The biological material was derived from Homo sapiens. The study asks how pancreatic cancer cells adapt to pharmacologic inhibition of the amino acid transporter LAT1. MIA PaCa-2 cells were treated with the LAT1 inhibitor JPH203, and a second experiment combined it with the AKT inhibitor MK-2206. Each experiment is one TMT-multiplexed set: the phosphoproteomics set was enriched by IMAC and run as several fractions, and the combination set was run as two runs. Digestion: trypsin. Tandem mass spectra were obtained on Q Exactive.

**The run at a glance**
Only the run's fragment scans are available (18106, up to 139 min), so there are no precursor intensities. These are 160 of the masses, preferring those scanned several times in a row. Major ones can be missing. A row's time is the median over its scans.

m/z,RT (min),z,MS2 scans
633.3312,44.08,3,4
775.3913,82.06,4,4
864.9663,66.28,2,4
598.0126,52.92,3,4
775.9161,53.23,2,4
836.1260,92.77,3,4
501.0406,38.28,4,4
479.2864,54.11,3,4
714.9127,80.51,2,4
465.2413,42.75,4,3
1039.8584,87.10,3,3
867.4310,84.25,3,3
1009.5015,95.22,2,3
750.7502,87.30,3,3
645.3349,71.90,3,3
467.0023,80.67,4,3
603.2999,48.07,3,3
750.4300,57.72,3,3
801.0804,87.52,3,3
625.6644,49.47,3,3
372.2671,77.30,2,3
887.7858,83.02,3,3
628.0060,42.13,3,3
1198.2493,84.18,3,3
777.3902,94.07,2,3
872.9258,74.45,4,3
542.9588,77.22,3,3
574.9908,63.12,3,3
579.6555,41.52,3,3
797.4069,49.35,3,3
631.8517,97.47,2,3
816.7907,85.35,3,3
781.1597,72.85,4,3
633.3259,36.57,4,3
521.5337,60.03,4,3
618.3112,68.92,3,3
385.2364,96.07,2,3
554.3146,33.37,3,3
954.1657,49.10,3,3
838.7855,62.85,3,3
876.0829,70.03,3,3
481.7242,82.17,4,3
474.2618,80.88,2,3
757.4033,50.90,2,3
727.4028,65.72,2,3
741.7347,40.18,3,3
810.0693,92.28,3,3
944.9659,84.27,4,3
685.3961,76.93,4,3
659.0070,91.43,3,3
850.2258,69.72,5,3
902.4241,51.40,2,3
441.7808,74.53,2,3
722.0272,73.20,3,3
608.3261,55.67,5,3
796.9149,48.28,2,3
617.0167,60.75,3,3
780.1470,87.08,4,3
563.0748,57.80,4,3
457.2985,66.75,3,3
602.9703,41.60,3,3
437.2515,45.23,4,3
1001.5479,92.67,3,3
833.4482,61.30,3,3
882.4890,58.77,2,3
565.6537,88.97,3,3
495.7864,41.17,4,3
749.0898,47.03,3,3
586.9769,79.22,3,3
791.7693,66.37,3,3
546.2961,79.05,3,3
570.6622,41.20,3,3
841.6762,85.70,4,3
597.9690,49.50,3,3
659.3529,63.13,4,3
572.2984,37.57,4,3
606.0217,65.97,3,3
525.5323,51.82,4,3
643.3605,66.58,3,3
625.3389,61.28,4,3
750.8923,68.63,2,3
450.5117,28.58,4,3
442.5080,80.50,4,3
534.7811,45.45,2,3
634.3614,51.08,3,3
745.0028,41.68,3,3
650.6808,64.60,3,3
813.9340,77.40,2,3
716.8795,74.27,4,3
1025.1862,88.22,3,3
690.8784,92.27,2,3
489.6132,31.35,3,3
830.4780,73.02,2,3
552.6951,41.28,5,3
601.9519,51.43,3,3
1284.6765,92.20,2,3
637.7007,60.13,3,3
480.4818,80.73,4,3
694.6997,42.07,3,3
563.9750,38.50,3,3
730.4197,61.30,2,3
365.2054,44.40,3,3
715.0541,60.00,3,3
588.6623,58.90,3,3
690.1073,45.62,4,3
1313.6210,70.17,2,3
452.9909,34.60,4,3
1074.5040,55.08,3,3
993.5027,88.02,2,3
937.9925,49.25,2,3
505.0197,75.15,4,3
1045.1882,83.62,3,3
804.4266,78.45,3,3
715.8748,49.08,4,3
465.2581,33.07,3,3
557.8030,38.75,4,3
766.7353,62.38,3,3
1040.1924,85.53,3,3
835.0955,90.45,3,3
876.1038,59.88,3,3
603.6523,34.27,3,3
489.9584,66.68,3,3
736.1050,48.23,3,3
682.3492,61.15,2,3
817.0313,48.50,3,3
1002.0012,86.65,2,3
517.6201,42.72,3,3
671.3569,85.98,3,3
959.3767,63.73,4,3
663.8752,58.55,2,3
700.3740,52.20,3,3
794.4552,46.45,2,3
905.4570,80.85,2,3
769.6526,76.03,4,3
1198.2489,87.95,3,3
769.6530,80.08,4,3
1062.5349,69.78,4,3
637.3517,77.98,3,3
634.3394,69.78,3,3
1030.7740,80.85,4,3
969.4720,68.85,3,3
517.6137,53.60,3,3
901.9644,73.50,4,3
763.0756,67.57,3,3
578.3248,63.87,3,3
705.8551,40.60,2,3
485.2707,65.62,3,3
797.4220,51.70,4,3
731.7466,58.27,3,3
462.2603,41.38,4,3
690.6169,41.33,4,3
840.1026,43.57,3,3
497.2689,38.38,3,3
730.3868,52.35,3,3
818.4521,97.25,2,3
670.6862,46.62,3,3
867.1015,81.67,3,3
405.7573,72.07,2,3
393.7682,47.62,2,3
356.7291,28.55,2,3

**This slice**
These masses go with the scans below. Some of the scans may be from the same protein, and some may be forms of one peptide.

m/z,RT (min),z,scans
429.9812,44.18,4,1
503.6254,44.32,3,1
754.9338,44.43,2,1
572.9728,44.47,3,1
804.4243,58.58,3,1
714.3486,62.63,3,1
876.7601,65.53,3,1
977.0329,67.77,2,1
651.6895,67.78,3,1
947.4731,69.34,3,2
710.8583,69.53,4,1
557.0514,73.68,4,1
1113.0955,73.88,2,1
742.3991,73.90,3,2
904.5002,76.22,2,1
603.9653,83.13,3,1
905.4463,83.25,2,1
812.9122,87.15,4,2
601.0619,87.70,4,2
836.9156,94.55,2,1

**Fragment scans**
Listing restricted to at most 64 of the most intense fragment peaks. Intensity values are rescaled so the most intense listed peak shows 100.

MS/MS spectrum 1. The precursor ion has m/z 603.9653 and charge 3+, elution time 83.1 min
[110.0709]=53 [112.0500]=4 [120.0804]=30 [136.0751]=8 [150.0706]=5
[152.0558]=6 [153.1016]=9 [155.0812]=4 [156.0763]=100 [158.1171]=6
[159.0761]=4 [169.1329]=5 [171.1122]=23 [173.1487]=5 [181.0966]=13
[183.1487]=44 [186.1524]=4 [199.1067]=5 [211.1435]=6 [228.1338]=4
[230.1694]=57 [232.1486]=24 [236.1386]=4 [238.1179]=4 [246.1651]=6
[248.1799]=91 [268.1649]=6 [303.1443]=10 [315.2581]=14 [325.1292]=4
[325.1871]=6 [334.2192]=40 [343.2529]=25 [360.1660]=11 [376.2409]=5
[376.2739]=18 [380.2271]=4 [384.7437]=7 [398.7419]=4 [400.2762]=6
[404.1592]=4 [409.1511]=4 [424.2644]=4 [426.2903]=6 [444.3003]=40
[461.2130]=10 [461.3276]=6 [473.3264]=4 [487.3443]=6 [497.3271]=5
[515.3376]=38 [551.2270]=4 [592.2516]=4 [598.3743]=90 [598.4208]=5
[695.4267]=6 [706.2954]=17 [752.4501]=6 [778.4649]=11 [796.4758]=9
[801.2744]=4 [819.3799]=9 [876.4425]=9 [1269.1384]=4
Assignment: [+229.1629]-LTAT[+79.9663]PTPLGGMTGFH (prob. 90%); alternatively [+229.1629]-LTATPT[+79.9663]PLGGMTGFH (prob. 5%)
Protein: Splicing factor 3B subunit 1 (SF3B1, O75533)
Identified fragments under the best match: {"110.0709": "imm H", "120.0804": "imm F", "156.0763": "y1", "159.0761": "int(TG)", "171.1122": "int(LG)", "181.0966": "int(PT-H2O)", "183.1487": "int(PL-CO)", "199.1067": "int(PT)", "211.1435": "int(PL)", "228.1338": "int(LGG)", "230.1694": "tag ion", "268.1649": "int(PLG)", "303.1443": "y2", "315.2581": "a1", "325.1871": "int(PLGG)", "343.2529": "b1", "360.1660": "y3", "426.2903": "b2-H2O", "444.3003": "b2", "461.2130": "y4", "487.3443": "a3", "497.3271": "b3-H2O", "515.3376": "b3", "592.2516": "y5", "598.3743": "b4-H3PO4", "695.4267": "b5-H3PO4", "706.2954": "y7", "796.4758": "b6-H3PO4", "819.3799": "y8", "876.4425": "b6-H2O"}

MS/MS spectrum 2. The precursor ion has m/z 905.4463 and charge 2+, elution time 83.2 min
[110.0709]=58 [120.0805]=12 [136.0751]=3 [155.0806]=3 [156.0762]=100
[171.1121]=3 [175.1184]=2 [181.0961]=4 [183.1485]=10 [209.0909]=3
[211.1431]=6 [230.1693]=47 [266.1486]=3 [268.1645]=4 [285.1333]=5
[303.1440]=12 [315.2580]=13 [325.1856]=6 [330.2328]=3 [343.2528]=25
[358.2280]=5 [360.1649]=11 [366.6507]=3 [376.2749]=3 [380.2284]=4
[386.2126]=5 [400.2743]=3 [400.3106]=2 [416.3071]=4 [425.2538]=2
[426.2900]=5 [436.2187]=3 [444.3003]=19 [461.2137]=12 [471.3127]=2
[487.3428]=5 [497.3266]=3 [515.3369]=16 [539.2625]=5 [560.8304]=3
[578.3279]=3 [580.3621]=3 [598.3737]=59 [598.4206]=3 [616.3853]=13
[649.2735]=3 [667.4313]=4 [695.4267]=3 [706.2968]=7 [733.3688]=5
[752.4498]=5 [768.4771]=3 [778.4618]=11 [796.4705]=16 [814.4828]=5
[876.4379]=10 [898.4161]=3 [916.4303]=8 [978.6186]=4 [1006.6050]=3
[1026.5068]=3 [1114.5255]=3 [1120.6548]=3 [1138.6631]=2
Same neutral mass as scan 1, at another charge and at about the same time. A modification may sit on another residue here, which would move the fragments between the two sites. Recurring here: scan 1's b1, b2, b3, y1, y2, y3, y4 and y7.
Assignment: [+229.1629]-LTATPT[+79.9663]PLGGMTGFH (prob. 65%); alternatively [+229.1629]-LTAT[+79.9663]PTPLGGMTGFH (prob. 30%)
Protein: Splicing factor 3B subunit 1 (SF3B1, O75533)
Identified fragments under the best match: {"110.0709": "imm H", "120.0805": "imm F", "156.0762": "y1", "171.1121": "int(LG)", "183.1485": "int(PL-CO)", "211.1431": "int(PL)", "230.1693": "tag ion", "268.1645": "int(PLG)", "285.1333": "y2-H2O", "303.1440": "y2", "315.2580": "a1", "325.1856": "int(PLGG)", "343.2528": "b1", "360.1649": "y3", "416.3071": "a2", "426.2900": "b2-H2O", "444.3003": "b2", "461.2137": "y4", "487.3428": "a3", "497.3266": "b3-H2O", "515.3369": "b3", "598.3737": "b4-H2O", "616.3853": "b4", "649.2735": "y6", "695.4267": "b5-H2O", "706.2968": "y7", "796.4705": "b6-H3PO4", "876.4379": "b6-H2O", "898.4161": "y9-H2O", "916.4303": "y9", "1006.6050": "b8-H3PO4", "1120.6548": "b10-H3PO4"}

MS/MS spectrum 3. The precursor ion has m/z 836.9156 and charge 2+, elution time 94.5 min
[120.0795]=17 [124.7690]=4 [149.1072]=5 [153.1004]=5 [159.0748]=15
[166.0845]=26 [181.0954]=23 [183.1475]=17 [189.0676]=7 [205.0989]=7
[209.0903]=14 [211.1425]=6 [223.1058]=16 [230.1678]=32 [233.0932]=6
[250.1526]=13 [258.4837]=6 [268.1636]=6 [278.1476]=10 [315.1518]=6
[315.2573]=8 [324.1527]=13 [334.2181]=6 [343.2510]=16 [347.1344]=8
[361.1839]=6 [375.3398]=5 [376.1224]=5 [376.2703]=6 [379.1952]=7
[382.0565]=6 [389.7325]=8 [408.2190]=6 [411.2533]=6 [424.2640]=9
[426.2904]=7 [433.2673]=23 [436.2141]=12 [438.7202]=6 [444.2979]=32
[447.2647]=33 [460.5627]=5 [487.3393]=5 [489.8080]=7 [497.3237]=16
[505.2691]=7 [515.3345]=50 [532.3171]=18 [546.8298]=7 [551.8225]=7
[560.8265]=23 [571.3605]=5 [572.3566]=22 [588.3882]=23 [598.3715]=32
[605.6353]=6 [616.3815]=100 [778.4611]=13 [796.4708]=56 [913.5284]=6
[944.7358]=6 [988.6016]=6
Against scan 1, the neutral mass is about 137.06 Da lighter. Shared peaks include scan 1's b1, b2 and b3. Shifted by that mass: scan 1's y2 to 166.0845 (y1 here), y3 to 223.1058 (y2 here), y4 to 324.1527 (y3 here).
Assignment: [+229.1629]-LTATPT[+79.9663]PLGGMTGF (prob. 99%)
Protein: Splicing factor 3B subunit 1 (SF3B1, O75533)
Identified fragments: {"120.0795": "imm F", "159.0748": "int(TG)", "166.0845": "y1", "183.1475": "int(PL-CO)", "189.0676": "int(GM)", "205.0989": "int(MT-CO)", "211.1425": "int(PL)", "223.1058": "y2", "230.1678": "tag ion", "233.0932": "int(MT)", "268.1636": "int(PLG)", "315.2573": "a1", "324.1527": "y3", "343.2510": "b1", "347.1344": "int(GGMT)", "376.1224": "int(PT[+79.9663]P)", "426.2904": "b2-H2O", "444.2979": "b2", "487.3393": "a3", "497.3237": "b3-H2O", "515.3345": "b3", "588.3882": "a4", "598.3715": "b4-H2O", "616.3815": "b4", "796.4708": "b6-H3PO4"}

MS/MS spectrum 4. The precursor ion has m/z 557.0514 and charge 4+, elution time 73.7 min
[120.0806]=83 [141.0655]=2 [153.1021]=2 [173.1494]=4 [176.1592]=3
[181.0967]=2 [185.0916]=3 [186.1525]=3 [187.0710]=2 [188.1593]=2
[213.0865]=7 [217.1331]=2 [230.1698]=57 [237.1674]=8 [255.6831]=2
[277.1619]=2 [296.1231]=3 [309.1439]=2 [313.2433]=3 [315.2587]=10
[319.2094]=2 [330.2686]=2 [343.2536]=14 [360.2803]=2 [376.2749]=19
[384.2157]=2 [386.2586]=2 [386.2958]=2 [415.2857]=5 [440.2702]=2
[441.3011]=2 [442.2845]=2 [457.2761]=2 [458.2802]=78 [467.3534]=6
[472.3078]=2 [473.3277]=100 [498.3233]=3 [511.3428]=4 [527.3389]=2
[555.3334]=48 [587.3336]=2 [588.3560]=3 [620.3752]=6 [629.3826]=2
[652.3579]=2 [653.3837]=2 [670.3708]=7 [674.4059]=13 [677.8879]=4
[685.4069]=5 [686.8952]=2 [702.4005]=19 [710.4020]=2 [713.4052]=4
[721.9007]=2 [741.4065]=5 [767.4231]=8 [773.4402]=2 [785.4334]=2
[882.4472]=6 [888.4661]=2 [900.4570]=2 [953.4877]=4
Assignment: [+229.1629]-LDPFADGGK[+229.1629]T[+79.9663]PDPK[+229.1629] (prob. 99%)
Protein: Splicing factor 3B subunit 1 (SF3B1, O75533)
Identified fragments: {"120.0806": "imm F", "185.0916": "int(DP-CO)", "187.0710": "int(AD)", "213.0865": "int(DP)", "230.1698": "tag ion", "237.1674": "y2²⁺", "315.2587": "a1", "343.2536": "b1", "376.2749": "y1", "415.2857": "int(GK[+229.1629])", "440.2702": "b2-H2O", "458.2802": "b2", "472.3078": "int(GGK[+229.1629])", "473.3277": "y2", "527.3389": "a3", "555.3334": "b3", "587.3336": "int(DGGK[+229.1629])", "588.3560": "y3", "620.3752": "y8-H3PO4²⁺", "674.4059": "a4", "677.8879": "y9-H3PO4²⁺", "685.4069": "y4", "702.4005": "b4", "713.4052": "y10-H3PO4²⁺", "721.9007": "b10-H3PO4²⁺", "773.4402": "b5", "888.4661": "b6"}

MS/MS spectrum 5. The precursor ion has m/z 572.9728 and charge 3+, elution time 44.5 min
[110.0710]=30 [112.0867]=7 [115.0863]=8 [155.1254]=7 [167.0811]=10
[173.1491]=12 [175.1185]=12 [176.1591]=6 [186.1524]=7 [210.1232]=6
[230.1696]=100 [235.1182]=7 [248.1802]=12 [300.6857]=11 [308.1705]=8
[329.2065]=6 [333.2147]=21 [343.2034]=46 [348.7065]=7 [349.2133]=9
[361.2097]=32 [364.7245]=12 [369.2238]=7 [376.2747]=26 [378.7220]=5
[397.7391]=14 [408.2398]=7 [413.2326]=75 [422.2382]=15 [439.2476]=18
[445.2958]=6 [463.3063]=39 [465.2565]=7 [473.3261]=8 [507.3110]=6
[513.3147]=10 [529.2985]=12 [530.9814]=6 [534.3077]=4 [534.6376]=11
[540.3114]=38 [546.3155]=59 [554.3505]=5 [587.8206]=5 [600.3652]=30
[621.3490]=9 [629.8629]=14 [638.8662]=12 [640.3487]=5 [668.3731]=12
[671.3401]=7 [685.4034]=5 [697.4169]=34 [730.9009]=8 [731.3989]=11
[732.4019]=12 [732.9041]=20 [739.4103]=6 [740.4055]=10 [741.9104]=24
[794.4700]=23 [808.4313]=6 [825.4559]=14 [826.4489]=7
Assignment: [+229.1629]-MPARAS[+79.9663]PPHSK[+229.1629] (prob. 99%)
Protein: Fibrosin-1-like protein (FBRSL1, Q9HCM7)
Identified fragments: {"110.0710": "imm H", "112.0867": "imm R-NH3", "230.1696": "tag ion", "235.1182": "int(PH)", "300.6857": "y3²⁺", "333.2147": "a1", "343.2034": "b4²⁺", "349.2133": "y4²⁺", "361.2097": "b1", "376.2747": "y1", "378.7220": "b5²⁺", "397.7391": "y5²⁺", "413.2326": "b6-H3PO4²⁺", "445.2958": "y2-H2O", "463.3063": "y2", "529.2985": "b3", "540.3114": "precursor-H3PO4³⁺", "600.3652": "y3", "629.8629": "y10-H3PO4²⁺", "668.3731": "b4-NH3", "685.4034": "b4", "697.4169": "y4", "739.4103": "b5-NH3", "794.4700": "y5", "825.4559": "b6-H3PO4"}

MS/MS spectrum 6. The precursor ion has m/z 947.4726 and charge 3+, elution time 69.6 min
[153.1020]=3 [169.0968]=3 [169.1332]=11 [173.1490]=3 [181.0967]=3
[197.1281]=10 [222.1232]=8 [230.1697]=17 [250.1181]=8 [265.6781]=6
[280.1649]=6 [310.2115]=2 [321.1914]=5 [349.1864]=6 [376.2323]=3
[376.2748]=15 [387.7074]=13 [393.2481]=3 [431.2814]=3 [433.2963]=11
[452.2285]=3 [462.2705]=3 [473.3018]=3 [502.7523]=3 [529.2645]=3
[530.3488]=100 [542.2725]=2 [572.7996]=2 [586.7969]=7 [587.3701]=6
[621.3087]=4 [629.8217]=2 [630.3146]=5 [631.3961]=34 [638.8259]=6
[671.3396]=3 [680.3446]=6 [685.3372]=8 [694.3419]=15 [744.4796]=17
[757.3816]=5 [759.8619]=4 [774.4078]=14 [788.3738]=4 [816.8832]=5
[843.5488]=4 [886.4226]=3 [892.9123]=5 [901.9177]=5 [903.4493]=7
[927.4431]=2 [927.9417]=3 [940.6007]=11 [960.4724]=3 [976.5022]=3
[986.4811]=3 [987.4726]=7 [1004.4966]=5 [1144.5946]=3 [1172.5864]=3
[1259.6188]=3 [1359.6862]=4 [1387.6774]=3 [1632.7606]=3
Assignment: [+229.1629]-SRWDETPASQMGGST[+79.9663]PVLTPGK[+229.1629] (prob. 80%); alternatively [+229.1629]-SRWDETPASQMGGS[+79.9663]TPVLTPGK[+229.1629] (prob. 20%)
Protein: Splicing factor 3B subunit 1 (SF3B1, O75533)
Identified fragments under the best match: {"169.0968": "int(PA)", "169.1332": "int(PV-CO)", "197.1281": "int(PV)", "230.1697": "tag ion", "265.6781": "y3²⁺", "310.2115": "int(PVL)", "321.1914": "b3-H2O²⁺", "376.2748": "y1", "387.7074": "b4²⁺", "433.2963": "y2", "452.2285": "b5²⁺", "473.3018": "b2", "502.7523": "b6²⁺", "530.3488": "y3", "542.2725": "b7-H2O²⁺", "586.7969": "b8²⁺", "621.3087": "b9-H2O²⁺", "630.3146": "b9²⁺", "631.3961": "y4", "685.3372": "b10-H2O²⁺", "694.3419": "b10²⁺", "744.4796": "y5", "757.3816": "b4-NH3", "759.8619": "b11²⁺", "774.4078": "b4", "788.3738": "b12²⁺", "816.8832": "b13²⁺", "843.5488": "y6", "886.4226": "b5-NH3", "901.9177": "b15-H3PO4²⁺", "903.4493": "b5", "940.6007": "y7", "960.4724": "y17-H2O²⁺", "976.5022": "a6", "986.4811": "b6-H2O", "987.4726": "b6-NH3", "1004.4966": "b6", "1144.5946": "a8", "1172.5864": "b8", "1259.6188": "b9", "1359.6862": "a10", "1387.6774": "b10", "1632.7606": "b13"}

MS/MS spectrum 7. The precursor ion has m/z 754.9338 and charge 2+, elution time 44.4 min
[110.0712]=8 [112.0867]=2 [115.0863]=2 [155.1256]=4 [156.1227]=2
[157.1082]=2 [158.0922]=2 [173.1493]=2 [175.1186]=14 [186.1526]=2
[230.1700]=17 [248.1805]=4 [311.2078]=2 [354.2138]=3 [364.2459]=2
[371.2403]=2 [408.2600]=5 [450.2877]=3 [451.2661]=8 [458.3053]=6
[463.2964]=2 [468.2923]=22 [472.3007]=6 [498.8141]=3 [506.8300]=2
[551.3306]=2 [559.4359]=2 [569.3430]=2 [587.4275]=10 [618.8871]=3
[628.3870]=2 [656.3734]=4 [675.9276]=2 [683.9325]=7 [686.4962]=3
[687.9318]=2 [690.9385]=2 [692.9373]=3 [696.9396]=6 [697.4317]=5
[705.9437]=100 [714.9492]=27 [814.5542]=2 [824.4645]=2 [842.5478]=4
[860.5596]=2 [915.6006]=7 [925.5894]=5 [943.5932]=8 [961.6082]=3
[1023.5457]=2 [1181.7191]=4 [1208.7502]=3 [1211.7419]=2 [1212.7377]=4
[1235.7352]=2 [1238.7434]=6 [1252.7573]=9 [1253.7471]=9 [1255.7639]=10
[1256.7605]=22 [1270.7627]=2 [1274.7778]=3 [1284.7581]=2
Assignment: [+229.1629]-K[+229.1629]VS[+79.9663]STPPVR (prob. 50%); alternatively [+229.1629]-K[+229.1629]VSST[+79.9663]PPVR (prob. 45%)
Protein: Pecanex-like protein 3 (PCNX3, Q9H6A9)
Identified fragments under the best match: {"112.0867": "imm R-NH3", "157.1082": "y1-H2O", "158.0922": "y1-NH3", "175.1186": "y1", "230.1700": "tag ion", "354.2138": "y3-NH3", "371.2403": "y3", "451.2661": "y4-NH3", "468.2923": "y4", "472.3007": "b5-H3PO4²⁺", "551.3306": "y5-H2O", "559.4359": "a1", "569.3430": "y5", "587.4275": "b1", "618.8871": "b8-H3PO4²⁺", "656.3734": "y6", "686.4962": "b2", "705.9437": "precursor-H3PO4²⁺", "824.4645": "y8-H3PO4", "842.5478": "b4-H3PO4", "943.5932": "b5-H3PO4"}

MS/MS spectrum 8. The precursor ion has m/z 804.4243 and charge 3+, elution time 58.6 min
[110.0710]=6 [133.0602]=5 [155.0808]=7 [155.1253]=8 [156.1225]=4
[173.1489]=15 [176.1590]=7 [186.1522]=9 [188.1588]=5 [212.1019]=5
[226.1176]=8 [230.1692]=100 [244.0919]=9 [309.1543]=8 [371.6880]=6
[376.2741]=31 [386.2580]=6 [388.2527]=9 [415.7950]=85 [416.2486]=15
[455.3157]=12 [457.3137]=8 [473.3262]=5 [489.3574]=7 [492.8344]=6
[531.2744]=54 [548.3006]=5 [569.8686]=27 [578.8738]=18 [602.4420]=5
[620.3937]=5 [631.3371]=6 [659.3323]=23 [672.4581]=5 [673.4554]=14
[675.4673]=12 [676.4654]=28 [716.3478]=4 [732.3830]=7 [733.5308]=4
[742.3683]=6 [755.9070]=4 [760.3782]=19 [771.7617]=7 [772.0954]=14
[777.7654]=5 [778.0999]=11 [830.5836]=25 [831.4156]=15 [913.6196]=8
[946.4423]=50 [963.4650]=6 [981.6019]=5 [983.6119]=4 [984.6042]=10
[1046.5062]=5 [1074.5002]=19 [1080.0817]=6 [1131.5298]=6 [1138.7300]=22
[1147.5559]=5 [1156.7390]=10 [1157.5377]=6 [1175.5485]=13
Assignment: [+229.1629]-WDQTADQTPGAT[+79.9663]PK[+229.1629]K[+229.1629] (prob. 98%)
Protein: Splicing factor 3B subunit 1 (SF3B1, O75533)
Identified fragments: {"155.0808": "int(PG)", "226.1176": "int(PGA)", "230.1692": "tag ion", "244.0919": "int(DQ)", "376.2741": "y1", "388.2527": "a1", "415.7950": "y3²⁺", "416.2486": "b1", "455.3157": "int(PK[+229.1629])", "457.3137": "y4-H3PO4²⁺", "492.8344": "y5-H3PO4²⁺", "531.2744": "b2", "569.8686": "y7-H3PO4²⁺", "620.3937": "y8-H3PO4²⁺", "631.3371": "a3", "659.3323": "b3", "732.3830": "a4", "733.5308": "y2", "742.3683": "b4-H2O", "760.3782": "b4", "771.7617": "precursor-H3PO4³⁺", "772.0954": "precursor-H3PO4³⁺ M+1", "830.5836": "y3", "831.4156": "b5", "913.6196": "y4-H3PO4", "946.4423": "b6", "1046.5062": "a7", "1074.5002": "b7", "1138.7300": "y7-H3PO4", "1147.5559": "a8", "1157.5377": "b8-H2O", "1175.5485": "b8"}

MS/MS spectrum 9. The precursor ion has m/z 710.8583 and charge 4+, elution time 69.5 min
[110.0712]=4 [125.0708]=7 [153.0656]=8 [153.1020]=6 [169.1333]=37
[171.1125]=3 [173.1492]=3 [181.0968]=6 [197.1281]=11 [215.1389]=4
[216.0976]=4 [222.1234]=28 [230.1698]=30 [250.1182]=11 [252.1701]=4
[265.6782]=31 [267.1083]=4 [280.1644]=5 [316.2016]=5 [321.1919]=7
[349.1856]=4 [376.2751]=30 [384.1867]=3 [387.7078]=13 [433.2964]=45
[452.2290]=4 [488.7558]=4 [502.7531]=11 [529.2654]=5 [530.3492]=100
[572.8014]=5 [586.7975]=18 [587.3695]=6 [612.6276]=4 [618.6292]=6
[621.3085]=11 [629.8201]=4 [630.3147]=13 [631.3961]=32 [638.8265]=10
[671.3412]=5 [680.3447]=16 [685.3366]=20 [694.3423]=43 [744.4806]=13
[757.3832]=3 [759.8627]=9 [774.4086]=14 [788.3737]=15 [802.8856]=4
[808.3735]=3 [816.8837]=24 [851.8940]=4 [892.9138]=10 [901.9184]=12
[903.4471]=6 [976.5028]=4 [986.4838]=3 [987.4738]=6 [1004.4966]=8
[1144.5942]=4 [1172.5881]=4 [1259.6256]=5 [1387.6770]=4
Assignment: [+229.1629]-SRWDETPASQMGGST[+79.9663]PVLTPGK[+229.1629] (prob. 85%); alternatively [+229.1629]-SRWDETPASQMGGS[+79.9663]TPVLTPGK[+229.1629] (prob. 15%)
Protein: Splicing factor 3B subunit 1 (SF3B1, O75533)
Identified fragments under the best match: {"169.1333": "int(PV-CO)", "197.1281": "int(PV)", "215.1389": "int(LT)", "216.0976": "int(SQ)", "230.1698": "tag ion", "265.6782": "y3²⁺", "316.2016": "y4²⁺", "321.1919": "b3-H2O²⁺", "376.2751": "y1", "384.1867": "int(PASQ)", "387.7078": "b4²⁺", "433.2964": "y2", "452.2290": "b5²⁺", "502.7531": "b6²⁺", "530.3492": "y3", "586.7975": "b8²⁺", "621.3085": "b9-H2O²⁺", "630.3147": "b9²⁺", "631.3961": "y4", "685.3366": "b10-H2O²⁺", "694.3423": "b10²⁺", "744.4806": "y5", "757.3832": "b4-NH3", "759.8627": "b11²⁺", "774.4086": "b4", "788.3737": "b12²⁺", "808.3735": "b13-NH3²⁺", "816.8837": "b13²⁺", "851.8940": "b14-NH3²⁺", "901.9184": "b15-H3PO4²⁺", "903.4471": "b5", "976.5028": "a6", "986.4838": "b6-H2O", "987.4738": "b6-NH3", "1004.4966": "b6", "1144.5942": "a8", "1172.5881": "b8", "1259.6256": "b9", "1387.6770": "b10"}

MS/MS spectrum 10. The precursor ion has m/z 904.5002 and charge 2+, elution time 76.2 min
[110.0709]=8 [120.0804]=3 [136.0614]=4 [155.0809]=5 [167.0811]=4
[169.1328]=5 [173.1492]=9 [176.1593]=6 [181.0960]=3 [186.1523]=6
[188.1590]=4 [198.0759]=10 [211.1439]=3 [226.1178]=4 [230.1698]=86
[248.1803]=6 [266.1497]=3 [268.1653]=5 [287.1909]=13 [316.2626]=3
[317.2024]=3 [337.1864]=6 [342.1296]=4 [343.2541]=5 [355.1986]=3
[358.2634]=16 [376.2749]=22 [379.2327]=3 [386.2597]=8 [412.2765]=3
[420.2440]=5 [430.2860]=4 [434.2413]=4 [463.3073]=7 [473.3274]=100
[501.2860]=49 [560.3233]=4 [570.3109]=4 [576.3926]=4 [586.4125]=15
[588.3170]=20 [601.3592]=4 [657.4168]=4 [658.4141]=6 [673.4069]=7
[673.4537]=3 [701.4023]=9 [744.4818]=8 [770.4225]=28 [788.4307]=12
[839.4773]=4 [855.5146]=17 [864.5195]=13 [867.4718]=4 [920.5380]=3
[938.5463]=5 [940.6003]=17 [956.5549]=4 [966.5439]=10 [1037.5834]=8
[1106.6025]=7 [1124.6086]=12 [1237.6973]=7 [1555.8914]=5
Assignment: [+229.1629]-GVDSLS[+79.9663]PVASLPK[+229.1629] (prob. 99%)
Protein: Zinc finger MYM-type protein 2 (ZMYM2, Q9UBW7)
Identified fragments: {"211.1439": "int(LP)", "230.1698": "tag ion", "268.1653": "int(PVA)", "287.1909": "b1", "355.1986": "int(PVAS)", "358.2634": "a2", "376.2749": "y1", "386.2597": "b2", "473.3274": "y2", "501.2860": "b3", "560.3233": "a4", "570.3109": "b4-H2O", "586.4125": "y3", "588.3170": "b4", "673.4069": "a5", "701.4023": "b5", "744.4818": "y5", "770.4225": "b6-H3PO4", "855.5146": "precursor-H3PO4²⁺", "867.4718": "b7-H3PO4", "940.6003": "y7", "966.5439": "b8-H3PO4", "1037.5834": "b9-H3PO4", "1124.6086": "b10-H3PO4", "1237.6973": "b11-H3PO4"}

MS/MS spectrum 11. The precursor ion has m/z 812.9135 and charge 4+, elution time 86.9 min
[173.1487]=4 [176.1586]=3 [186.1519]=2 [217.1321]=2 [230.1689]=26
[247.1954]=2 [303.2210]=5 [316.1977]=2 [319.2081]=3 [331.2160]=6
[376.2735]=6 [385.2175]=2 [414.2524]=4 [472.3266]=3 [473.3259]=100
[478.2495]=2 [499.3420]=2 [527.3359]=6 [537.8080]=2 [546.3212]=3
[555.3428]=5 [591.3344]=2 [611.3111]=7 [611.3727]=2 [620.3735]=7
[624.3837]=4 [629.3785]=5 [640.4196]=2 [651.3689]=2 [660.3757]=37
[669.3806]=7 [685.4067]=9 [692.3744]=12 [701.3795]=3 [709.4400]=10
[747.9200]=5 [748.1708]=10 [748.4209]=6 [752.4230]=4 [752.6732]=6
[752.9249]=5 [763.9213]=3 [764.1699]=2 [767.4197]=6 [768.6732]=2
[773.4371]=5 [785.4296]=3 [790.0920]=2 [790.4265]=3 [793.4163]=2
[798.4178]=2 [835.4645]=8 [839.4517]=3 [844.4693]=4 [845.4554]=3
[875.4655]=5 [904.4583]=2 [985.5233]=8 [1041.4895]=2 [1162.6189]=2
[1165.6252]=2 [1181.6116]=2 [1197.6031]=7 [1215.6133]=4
Relative to scan 4, this peptide measures about 1023.45 Da heavier. Shared peaks include that scan's y1, y2 and y4.
Assignment: [+229.1629]-TM[+15.9949]IIS[+79.9663]PERLDPFADGGK[+229.1629]T[+79.9663]PDPK[+229.1629] (prob. 90%)
Protein: Splicing factor 3B subunit 1 (SF3B1, O75533)
Identified fragments: {"230.1689": "tag ion", "303.2210": "a1", "331.2160": "b1", "376.2735": "y1", "385.2175": "int(RLD)", "414.2524": "b2-CH4SO", "473.3259": "y2", "478.2495": "b2", "527.3359": "b3-CH4SO", "591.3344": "b3", "611.3111": "int(PERLD)", "620.3735": "y8-H3PO4²⁺", "640.4196": "b4-CH4SO", "685.4067": "y4", "692.3744": "b10-H3PO4²⁺", "773.4371": "b5-H3PO4", "835.4645": "y12-H3PO4²⁺"}

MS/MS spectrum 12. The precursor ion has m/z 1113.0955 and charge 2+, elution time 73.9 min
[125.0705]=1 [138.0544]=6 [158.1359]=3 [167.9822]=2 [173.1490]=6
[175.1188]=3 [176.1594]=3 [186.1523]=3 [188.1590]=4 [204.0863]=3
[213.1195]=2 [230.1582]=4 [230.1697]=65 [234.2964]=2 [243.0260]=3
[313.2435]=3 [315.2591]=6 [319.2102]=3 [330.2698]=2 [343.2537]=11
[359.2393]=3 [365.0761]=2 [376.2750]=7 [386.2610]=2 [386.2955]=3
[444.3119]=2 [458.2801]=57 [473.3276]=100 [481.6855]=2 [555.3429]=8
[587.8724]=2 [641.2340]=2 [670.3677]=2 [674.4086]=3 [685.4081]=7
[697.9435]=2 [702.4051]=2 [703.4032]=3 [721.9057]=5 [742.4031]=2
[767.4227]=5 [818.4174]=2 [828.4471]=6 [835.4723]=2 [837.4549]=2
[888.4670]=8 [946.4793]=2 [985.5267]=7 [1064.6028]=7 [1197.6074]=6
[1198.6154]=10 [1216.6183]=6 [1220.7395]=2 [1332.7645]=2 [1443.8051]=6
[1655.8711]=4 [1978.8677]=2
The same neutral mass as scan 4, in a different charge state and at about the same time. The peaks in common include that scan's b1, b2, b4, b6, y1, y2 and y4.
Assignment: [+229.1629]-LDPFADGGK[+229.1629]T[+79.9663]PDPK[+229.1629] (prob. 99%)
Protein: Splicing factor 3B subunit 1 (SF3B1, O75533)
Identified fragments: {"230.1697": "tag ion", "315.2591": "a1", "343.2537": "b1", "376.2750": "y1", "458.2801": "b2", "473.3276": "y2", "674.4086": "a4", "685.4081": "y4", "702.4051": "b4", "721.9057": "b10-H3PO4²⁺", "835.4723": "y12-H3PO4²⁺", "888.4670": "b6"}

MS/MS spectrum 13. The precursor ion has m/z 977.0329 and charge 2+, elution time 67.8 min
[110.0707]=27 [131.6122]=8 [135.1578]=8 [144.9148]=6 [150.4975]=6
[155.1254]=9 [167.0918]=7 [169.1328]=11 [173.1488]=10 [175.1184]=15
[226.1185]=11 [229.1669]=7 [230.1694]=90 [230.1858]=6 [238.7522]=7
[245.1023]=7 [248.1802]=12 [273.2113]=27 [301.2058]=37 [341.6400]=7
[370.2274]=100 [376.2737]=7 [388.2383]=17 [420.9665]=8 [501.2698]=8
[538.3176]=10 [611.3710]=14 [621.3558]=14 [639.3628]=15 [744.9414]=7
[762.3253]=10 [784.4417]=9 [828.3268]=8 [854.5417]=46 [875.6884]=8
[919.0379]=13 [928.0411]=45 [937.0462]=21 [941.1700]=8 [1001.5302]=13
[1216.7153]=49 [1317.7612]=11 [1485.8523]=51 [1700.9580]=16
Assignment: [+229.1629]-AS[+79.9663]PATPAGHPVSGLLLR (prob. 90%)
Protein: Fibrosin-1-like protein (FBRSL1, Q9HCM7)
Identified fragments: {"110.0707": "imm H", "175.1184": "y1", "226.1185": "int(PAG)", "230.1694": "tag ion", "273.2113": "a1", "301.2058": "b1", "370.2274": "b2-H3PO4", "501.2698": "b9-H3PO4²⁺", "538.3176": "b4-H3PO4", "639.3628": "b5-H3PO4", "784.4417": "b15-H3PO4²⁺", "854.5417": "y8", "928.0411": "precursor-H3PO4²⁺", "1001.5302": "b9-H3PO4", "1216.7153": "y12", "1317.7612": "y13", "1485.8523": "y15"}

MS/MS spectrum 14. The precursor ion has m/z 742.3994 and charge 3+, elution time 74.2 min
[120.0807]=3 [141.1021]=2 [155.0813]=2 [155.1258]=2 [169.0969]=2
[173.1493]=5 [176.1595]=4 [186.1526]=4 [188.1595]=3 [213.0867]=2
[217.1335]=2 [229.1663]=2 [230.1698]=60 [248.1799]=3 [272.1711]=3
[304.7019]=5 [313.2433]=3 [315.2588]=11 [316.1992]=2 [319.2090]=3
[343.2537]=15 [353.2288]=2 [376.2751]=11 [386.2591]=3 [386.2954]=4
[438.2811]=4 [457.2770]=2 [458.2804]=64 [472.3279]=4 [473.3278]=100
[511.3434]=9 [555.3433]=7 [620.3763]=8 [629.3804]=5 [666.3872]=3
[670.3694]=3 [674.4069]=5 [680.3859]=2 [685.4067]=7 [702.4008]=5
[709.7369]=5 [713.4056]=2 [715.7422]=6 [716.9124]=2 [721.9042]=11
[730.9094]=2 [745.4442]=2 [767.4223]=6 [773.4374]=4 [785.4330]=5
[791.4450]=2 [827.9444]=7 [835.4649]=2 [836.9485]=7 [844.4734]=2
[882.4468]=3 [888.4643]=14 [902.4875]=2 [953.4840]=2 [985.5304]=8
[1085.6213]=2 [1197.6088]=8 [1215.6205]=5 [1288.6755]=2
Same neutral mass as scan 12, at another charge and at about the same time. Recurring here: scan 12's b1, b2, b4, b6, y1, y2 and y4.
Assignment: [+229.1629]-LDPFADGGK[+229.1629]T[+79.9663]PDPK[+229.1629] (prob. 99%)
Protein: Splicing factor 3B subunit 1 (SF3B1, O75533)
Identified fragments: {"120.0807": "imm F", "213.0867": "int(DP)", "230.1698": "tag ion", "315.2588": "a1", "343.2537": "b1", "376.2751": "y1", "458.2804": "b2", "473.3278": "y2", "620.3763": "y8-H3PO4²⁺", "674.4069": "a4", "680.3859": "b9²⁺", "685.4067": "y4", "702.4008": "b4", "709.7369": "precursor-H3PO4³⁺", "713.4056": "y10-H3PO4²⁺", "721.9042": "b10-H3PO4²⁺", "745.4442": "a5", "773.4374": "b5", "827.9444": "b12-H3PO4²⁺", "835.4649": "y12-H3PO4²⁺", "888.4643": "b6"}

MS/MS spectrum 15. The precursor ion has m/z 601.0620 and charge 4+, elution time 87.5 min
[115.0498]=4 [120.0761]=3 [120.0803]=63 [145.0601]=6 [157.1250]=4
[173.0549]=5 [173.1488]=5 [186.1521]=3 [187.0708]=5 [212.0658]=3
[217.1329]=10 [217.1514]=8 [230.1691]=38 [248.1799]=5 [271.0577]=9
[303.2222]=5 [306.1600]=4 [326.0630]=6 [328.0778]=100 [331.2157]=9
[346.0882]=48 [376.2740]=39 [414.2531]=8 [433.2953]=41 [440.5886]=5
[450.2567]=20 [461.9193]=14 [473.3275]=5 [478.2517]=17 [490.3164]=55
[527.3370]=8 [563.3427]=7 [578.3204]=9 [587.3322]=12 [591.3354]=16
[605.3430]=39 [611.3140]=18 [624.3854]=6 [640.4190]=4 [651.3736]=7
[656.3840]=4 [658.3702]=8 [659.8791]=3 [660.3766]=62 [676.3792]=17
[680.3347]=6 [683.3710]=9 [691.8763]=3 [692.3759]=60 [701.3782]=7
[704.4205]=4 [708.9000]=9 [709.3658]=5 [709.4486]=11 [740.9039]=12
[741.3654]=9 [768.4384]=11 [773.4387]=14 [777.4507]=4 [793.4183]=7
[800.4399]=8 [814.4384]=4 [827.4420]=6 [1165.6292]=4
Compared with scan 11, this peptide measures about 847.41 Da lighter. Shared peaks include that scan's b1, b2, b3 and y1.
Assignment: [+229.1629]-TM[+15.9949]IIS[+79.9663]PERLDPFADGGK[+229.1629] (prob. 99%)
Protein: Splicing factor 3B subunit 1 (SF3B1, O75533)
Identified fragments: {"115.0498": "int(GG)", "120.0803": "imm F", "145.0601": "int(DG-CO)", "173.0549": "int(DG)", "187.0708": "int(AD)", "217.1514": "y2²⁺", "230.1691": "tag ion", "303.2222": "a1", "331.2157": "b1", "376.2740": "y1", "414.2531": "b2-CH4SO", "433.2953": "y2", "450.2567": "a2", "478.2517": "b2", "490.3164": "y3", "527.3370": "b3-CH4SO", "563.3427": "a3", "578.3204": "b8-H3PO4²⁺", "587.3322": "y4-H2O", "591.3354": "b3", "605.3430": "y4", "611.3140": "int(PERLD)", "640.4190": "b4-CH4SO", "658.3702": "y5-H2O", "676.3792": "y5", "692.3759": "b10-H3PO4²⁺", "704.4205": "b4", "740.9039": "b11-H3PO4²⁺", "741.3654": "b10²⁺", "773.4387": "b5-H3PO4", "814.4384": "b12-H3PO4²⁺"}

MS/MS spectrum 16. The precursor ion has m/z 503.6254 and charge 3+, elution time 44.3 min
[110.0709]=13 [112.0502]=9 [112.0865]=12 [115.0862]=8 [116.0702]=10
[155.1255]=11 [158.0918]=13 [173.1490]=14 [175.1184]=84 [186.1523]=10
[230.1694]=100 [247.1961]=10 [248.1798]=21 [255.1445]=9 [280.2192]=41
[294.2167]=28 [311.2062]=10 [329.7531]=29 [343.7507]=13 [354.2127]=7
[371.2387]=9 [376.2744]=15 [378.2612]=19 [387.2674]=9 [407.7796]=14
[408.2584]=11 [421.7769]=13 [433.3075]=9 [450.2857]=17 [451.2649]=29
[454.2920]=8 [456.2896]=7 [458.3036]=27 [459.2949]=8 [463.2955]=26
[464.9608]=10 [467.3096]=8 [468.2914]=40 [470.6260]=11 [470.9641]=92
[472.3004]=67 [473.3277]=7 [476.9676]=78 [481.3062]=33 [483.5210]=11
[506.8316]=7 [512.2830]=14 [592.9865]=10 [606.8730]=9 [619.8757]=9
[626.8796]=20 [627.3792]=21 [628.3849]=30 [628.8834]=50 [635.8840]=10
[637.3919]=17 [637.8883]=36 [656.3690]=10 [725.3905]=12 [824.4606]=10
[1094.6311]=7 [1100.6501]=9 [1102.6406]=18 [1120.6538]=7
Assignment: [+229.1629]-K[+229.1629]VS[+79.9663]STPPVR (prob. 85%); alternatively [+229.1629]-K[+229.1629]VSS[+79.9663]TPPVR (prob. 10%)
Protein: Pecanex-like protein 3 (PCNX3, Q9H6A9)
Identified fragments under the best match: {"112.0865": "imm R-NH3", "158.0918": "y1-NH3", "175.1184": "y1", "230.1694": "tag ion", "294.2167": "b1²⁺", "343.7507": "b2²⁺", "354.2127": "y3-NH3", "371.2387": "y3", "378.2612": "b3-H3PO4²⁺", "421.7769": "b4-H3PO4²⁺", "451.2649": "y4-NH3", "468.2914": "y4", "470.9641": "precursor-H3PO4³⁺", "472.3004": "b5-H3PO4²⁺", "512.2830": "b5-H2O²⁺", "656.3690": "y6", "725.3905": "y7-H3PO4", "824.4606": "y8-H3PO4"}

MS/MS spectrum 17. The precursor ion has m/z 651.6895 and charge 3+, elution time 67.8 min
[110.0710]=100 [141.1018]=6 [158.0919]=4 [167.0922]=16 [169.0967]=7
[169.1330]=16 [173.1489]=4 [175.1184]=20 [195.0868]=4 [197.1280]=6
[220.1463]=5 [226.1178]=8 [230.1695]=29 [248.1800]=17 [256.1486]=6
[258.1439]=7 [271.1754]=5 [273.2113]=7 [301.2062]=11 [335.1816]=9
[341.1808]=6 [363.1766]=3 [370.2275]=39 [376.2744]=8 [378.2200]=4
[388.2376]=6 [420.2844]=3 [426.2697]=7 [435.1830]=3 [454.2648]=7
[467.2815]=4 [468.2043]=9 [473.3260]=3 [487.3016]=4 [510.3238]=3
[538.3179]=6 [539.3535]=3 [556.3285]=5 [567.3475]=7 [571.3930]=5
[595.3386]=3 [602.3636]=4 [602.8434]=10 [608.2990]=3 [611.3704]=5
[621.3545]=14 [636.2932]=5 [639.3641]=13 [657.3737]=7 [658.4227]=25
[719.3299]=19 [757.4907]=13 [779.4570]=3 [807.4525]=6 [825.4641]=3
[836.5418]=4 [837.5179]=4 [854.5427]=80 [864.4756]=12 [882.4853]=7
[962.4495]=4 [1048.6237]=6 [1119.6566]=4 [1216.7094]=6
The same neutral mass as scan 13, in a different charge state and at about the same time. Recurring here: that scan's b1, y1, y8 and y12.
Assignment: [+229.1629]-AS[+79.9663]PATPAGHPVSGLLLR (prob. 99%)
Protein: Fibrosin-1-like protein (FBRSL1, Q9HCM7)
Identified fragments: {"110.0710": "imm H", "141.1018": "int(PA-CO)", "158.0919": "y1-NH3", "167.0922": "int(GH-CO)", "169.0967": "int(PA)", "169.1330": "int(PV-CO)", "175.1184": "y1", "195.0868": "int(GH)", "197.1280": "int(PV)", "226.1178": "int(PAG)", "230.1695": "tag ion", "258.1439": "int(SGL)", "271.1754": "y2-NH3", "273.2113": "a1", "301.2062": "b1", "341.1808": "int(ATPA)", "363.1766": "int(PAGH)", "370.2275": "b2-H3PO4", "454.2648": "int(PVSGL)", "467.2815": "b3-H3PO4", "468.2043": "b2", "487.3016": "y9-H2O²⁺", "538.3179": "b4-H3PO4", "567.3475": "int(PVSGLL)", "571.3930": "y5", "608.2990": "a4", "636.2932": "b4", "639.3641": "b5-H3PO4", "658.4227": "y6", "719.3299": "b5-H2O", "757.4907": "y7", "807.4525": "b7-H3PO4", "837.5179": "y8-NH3", "854.5427": "y8", "864.4756": "b8-H3PO4", "962.4495": "b8", "1048.6237": "y10", "1119.6566": "y11", "1216.7094": "y12"}

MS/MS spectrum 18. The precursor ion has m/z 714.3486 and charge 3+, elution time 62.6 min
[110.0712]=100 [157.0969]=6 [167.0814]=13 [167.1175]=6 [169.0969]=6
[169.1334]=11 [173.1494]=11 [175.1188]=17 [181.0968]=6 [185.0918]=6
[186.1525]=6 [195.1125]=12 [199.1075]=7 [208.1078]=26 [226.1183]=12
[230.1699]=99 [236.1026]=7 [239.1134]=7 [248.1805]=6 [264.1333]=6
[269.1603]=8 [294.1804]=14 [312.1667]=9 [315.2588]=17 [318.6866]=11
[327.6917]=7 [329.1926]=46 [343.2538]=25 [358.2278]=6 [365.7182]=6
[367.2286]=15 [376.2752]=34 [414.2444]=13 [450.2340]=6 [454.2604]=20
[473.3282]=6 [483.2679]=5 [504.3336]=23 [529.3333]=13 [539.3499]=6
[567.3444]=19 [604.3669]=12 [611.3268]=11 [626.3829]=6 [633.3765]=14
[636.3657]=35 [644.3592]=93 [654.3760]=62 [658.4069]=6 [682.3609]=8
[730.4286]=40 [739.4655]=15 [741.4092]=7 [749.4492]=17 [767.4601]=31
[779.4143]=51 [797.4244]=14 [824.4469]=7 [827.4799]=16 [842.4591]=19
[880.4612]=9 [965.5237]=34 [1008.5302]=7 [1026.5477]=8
Assignment: [+229.1629]-IWDPTPSHTPAGAAT[+79.9663]PGR (prob. 95%)
Protein: Splicing factor 3B subunit 1 (SF3B1, O75533)
Identified fragments: {"110.0712": "imm H", "175.1188": "y1", "226.1183": "int(PAG)", "230.1699": "tag ion", "312.1667": "y3-NH3", "315.2588": "a1", "329.1926": "y3", "343.2538": "b1", "483.2679": "y5-H3PO4", "529.3333": "b2", "611.3268": "y7-H3PO4", "644.3592": "b3", "682.3609": "y8-H3PO4", "741.4092": "b4", "779.4143": "y9-H3PO4", "824.4469": "b5-H2O", "842.4591": "b5", "880.4612": "y10-H3PO4", "1008.5302": "b7-H2O", "1026.5477": "b7"}

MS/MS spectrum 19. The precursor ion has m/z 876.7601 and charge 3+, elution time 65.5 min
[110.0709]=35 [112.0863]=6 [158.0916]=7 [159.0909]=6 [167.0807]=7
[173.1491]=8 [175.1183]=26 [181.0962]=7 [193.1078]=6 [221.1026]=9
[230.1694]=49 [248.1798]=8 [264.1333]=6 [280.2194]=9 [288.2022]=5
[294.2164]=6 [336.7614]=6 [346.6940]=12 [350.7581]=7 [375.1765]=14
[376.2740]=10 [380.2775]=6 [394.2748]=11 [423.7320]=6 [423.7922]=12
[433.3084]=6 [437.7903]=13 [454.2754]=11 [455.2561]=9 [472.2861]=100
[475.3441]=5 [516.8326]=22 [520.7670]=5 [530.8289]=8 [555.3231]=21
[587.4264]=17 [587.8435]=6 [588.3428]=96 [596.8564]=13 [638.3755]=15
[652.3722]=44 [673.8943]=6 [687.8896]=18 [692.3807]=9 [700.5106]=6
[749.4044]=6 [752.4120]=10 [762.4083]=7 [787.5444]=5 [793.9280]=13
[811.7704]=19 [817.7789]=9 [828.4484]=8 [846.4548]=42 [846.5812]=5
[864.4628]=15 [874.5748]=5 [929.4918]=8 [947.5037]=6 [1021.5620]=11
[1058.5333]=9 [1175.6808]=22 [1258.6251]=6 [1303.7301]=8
Assignment: [+229.1629]-K[+229.1629]LSSWDQAET[+79.9663]PGHT[+79.9663]PSLR (prob. 99%)
Protein: Splicing factor 3B subunit 1 (SF3B1, O75533)
Identified fragments: {"110.0709": "imm H", "112.0863": "imm R-NH3", "158.0916": "y1-NH3", "159.0909": "imm W", "175.1183": "y1", "230.1694": "tag ion", "288.2022": "y2", "294.2164": "b1²⁺", "346.6940": "y6-H3PO4²⁺", "350.7581": "b2²⁺", "394.2748": "b3²⁺", "423.7320": "y8-H3PO4²⁺", "437.7903": "b4²⁺", "454.2754": "y4-H2O", "455.2561": "y4-NH3", "472.2861": "y4", "530.8289": "b5²⁺", "555.3231": "y5-H3PO4", "587.4264": "b1", "588.3428": "b6²⁺", "652.3722": "b7²⁺", "687.8896": "b8²⁺", "692.3807": "y6-H3PO4", "700.5106": "b2", "749.4044": "y7-H3PO4", "752.4120": "b9²⁺", "787.5444": "b3", "793.9280": "b10-H3PO4²⁺", "846.4548": "y8-H3PO4", "846.5812": "a4", "874.5748": "b4", "1175.6808": "b6", "1303.7301": "b7"}

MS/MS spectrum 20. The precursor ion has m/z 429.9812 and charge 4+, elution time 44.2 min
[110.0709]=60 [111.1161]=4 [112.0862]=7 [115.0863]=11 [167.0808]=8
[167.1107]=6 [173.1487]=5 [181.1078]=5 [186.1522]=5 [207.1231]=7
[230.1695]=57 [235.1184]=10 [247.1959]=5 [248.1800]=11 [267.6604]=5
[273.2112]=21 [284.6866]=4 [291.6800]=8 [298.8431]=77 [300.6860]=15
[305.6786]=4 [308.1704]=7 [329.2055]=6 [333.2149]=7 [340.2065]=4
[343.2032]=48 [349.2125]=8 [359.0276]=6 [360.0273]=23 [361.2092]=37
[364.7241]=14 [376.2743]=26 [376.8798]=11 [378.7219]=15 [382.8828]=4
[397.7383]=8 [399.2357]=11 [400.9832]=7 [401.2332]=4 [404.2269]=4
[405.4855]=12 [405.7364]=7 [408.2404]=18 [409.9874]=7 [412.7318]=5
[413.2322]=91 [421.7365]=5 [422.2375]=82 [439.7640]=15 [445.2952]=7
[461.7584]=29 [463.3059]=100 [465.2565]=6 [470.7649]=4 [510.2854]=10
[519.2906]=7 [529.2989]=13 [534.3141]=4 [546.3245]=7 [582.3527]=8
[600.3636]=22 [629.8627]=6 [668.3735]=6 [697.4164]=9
Same neutral mass as scan 5, in a different charge state and at about the same time. The peaks in common include that scan's b5²⁺, y1, y2, y3, y3²⁺, y4, y4²⁺ and y5²⁺.
Assignment: [+229.1629]-MPARAS[+79.9663]PPHSK[+229.1629] (prob. 99%)
Protein: Fibrosin-1-like protein (FBRSL1, Q9HCM7)
Identified fragments: {"110.0709": "imm H", "112.0862": "imm R-NH3", "207.1231": "int(PH-CO)", "230.1695": "tag ion", "235.1184": "int(PH)", "291.6800": "y3-H2O²⁺", "300.6860": "y3²⁺", "333.2149": "a1", "340.2065": "y4-H2O²⁺", "343.2032": "b4²⁺", "349.2125": "y4²⁺", "361.2092": "b1", "376.2743": "y1", "378.7219": "b5²⁺", "397.7383": "y5²⁺", "405.4855": "precursor-H3PO4⁴⁺", "405.7364": "precursor-H3PO4⁴⁺ M+1", "413.2322": "b6-H3PO4²⁺", "445.2952": "y2-H2O", "461.7584": "b7-H3PO4²⁺", "463.3059": "y2", "510.2854": "b8-H3PO4²⁺", "529.2989": "b3", "582.3527": "y3-H2O", "600.3636": "y3", "629.8627": "y10-H3PO4²⁺", "668.3735": "b4-NH3", "697.4164": "y4"}

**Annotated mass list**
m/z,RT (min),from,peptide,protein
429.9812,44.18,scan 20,[+229.1629]-MPARAS[+79.9663]PPHSK[+229.1629],FBRSL1
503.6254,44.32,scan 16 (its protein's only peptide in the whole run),[+229.1629]-K[+229.1629]VS[+79.9663]STPPVR (site uncertain),PCNX3 (rests on one peptide)
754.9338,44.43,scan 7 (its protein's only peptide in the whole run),[+229.1629]-K[+229.1629]VS[+79.9663]STPPVR (site uncertain),PCNX3 (rests on one peptide)
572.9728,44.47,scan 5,[+229.1629]-MPARAS[+79.9663]PPHSK[+229.1629],FBRSL1
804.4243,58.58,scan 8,[+229.1629]-WDQTADQTPGAT[+79.9663]PK[+229.1629]K[+229.1629],SF3B1
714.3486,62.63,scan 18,[+229.1629]-IWDPTPSHTPAGAAT[+79.9663]PGR,SF3B1
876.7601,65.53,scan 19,[+229.1629]-K[+229.1629]LSSWDQAET[+79.9663]PGHT[+79.9663]PSLR,SF3B1
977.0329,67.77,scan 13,[+229.1629]-AS[+79.9663]PATPAGHPVSGLLLR,FBRSL1
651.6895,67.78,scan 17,[+229.1629]-AS[+79.9663]PATPAGHPVSGLLLR,FBRSL1
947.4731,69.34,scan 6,[+229.1629]-SRWDETPASQMGGST[+79.9663]PVLTPGK[+229.1629] (site uncertain),SF3B1
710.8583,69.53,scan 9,[+229.1629]-SRWDETPASQMGGST[+79.9663]PVLTPGK[+229.1629] (site uncertain),SF3B1
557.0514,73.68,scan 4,[+229.1629]-LDPFADGGK[+229.1629]T[+79.9663]PDPK[+229.1629],SF3B1
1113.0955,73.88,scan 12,[+229.1629]-LDPFADGGK[+229.1629]T[+79.9663]PDPK[+229.1629],SF3B1
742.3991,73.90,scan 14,[+229.1629]-LDPFADGGK[+229.1629]T[+79.9663]PDPK[+229.1629],SF3B1
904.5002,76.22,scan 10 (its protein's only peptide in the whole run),[+229.1629]-GVDSLS[+79.9663]PVASLPK[+229.1629],ZMYM2 (rests on one peptide)
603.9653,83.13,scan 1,[+229.1629]-LTAT[+79.9663]PTPLGGMTGFH (site uncertain),SF3B1
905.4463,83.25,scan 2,[+229.1629]-LTATPT[+79.9663]PLGGMTGFH (site uncertain),SF3B1
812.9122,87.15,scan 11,[+229.1629]-TM[+15.9949]IIS[+79.9663]PERLDPFADGGK[+229.1629]T[+79.9663]PDPK[+229.1629],SF3B1
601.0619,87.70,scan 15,[+229.1629]-TM[+15.9949]IIS[+79.9663]PERLDPFADGGK[+229.1629],SF3B1
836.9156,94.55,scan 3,[+229.1629]-LTATPT[+79.9663]PLGGMTGF,SF3B1

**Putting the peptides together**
- Scans 1, 2, 3, 4, 6, 8, 9, 11, 12, 14, 15, 18 and 19: 9 peptides of Splicing factor 3B subunit 1 (SF3B1, O75533). These scans cover residues 125-146, 200-231, 253-270, 336-357 and 431-445 of its 1304 residues.
- Scans 5, 13, 17 and 20: 2 peptides of Fibrosin-1-like protein (FBRSL1, Q9HCM7). These scans cover residues 789-805 and 839-849 of its 1045 residues.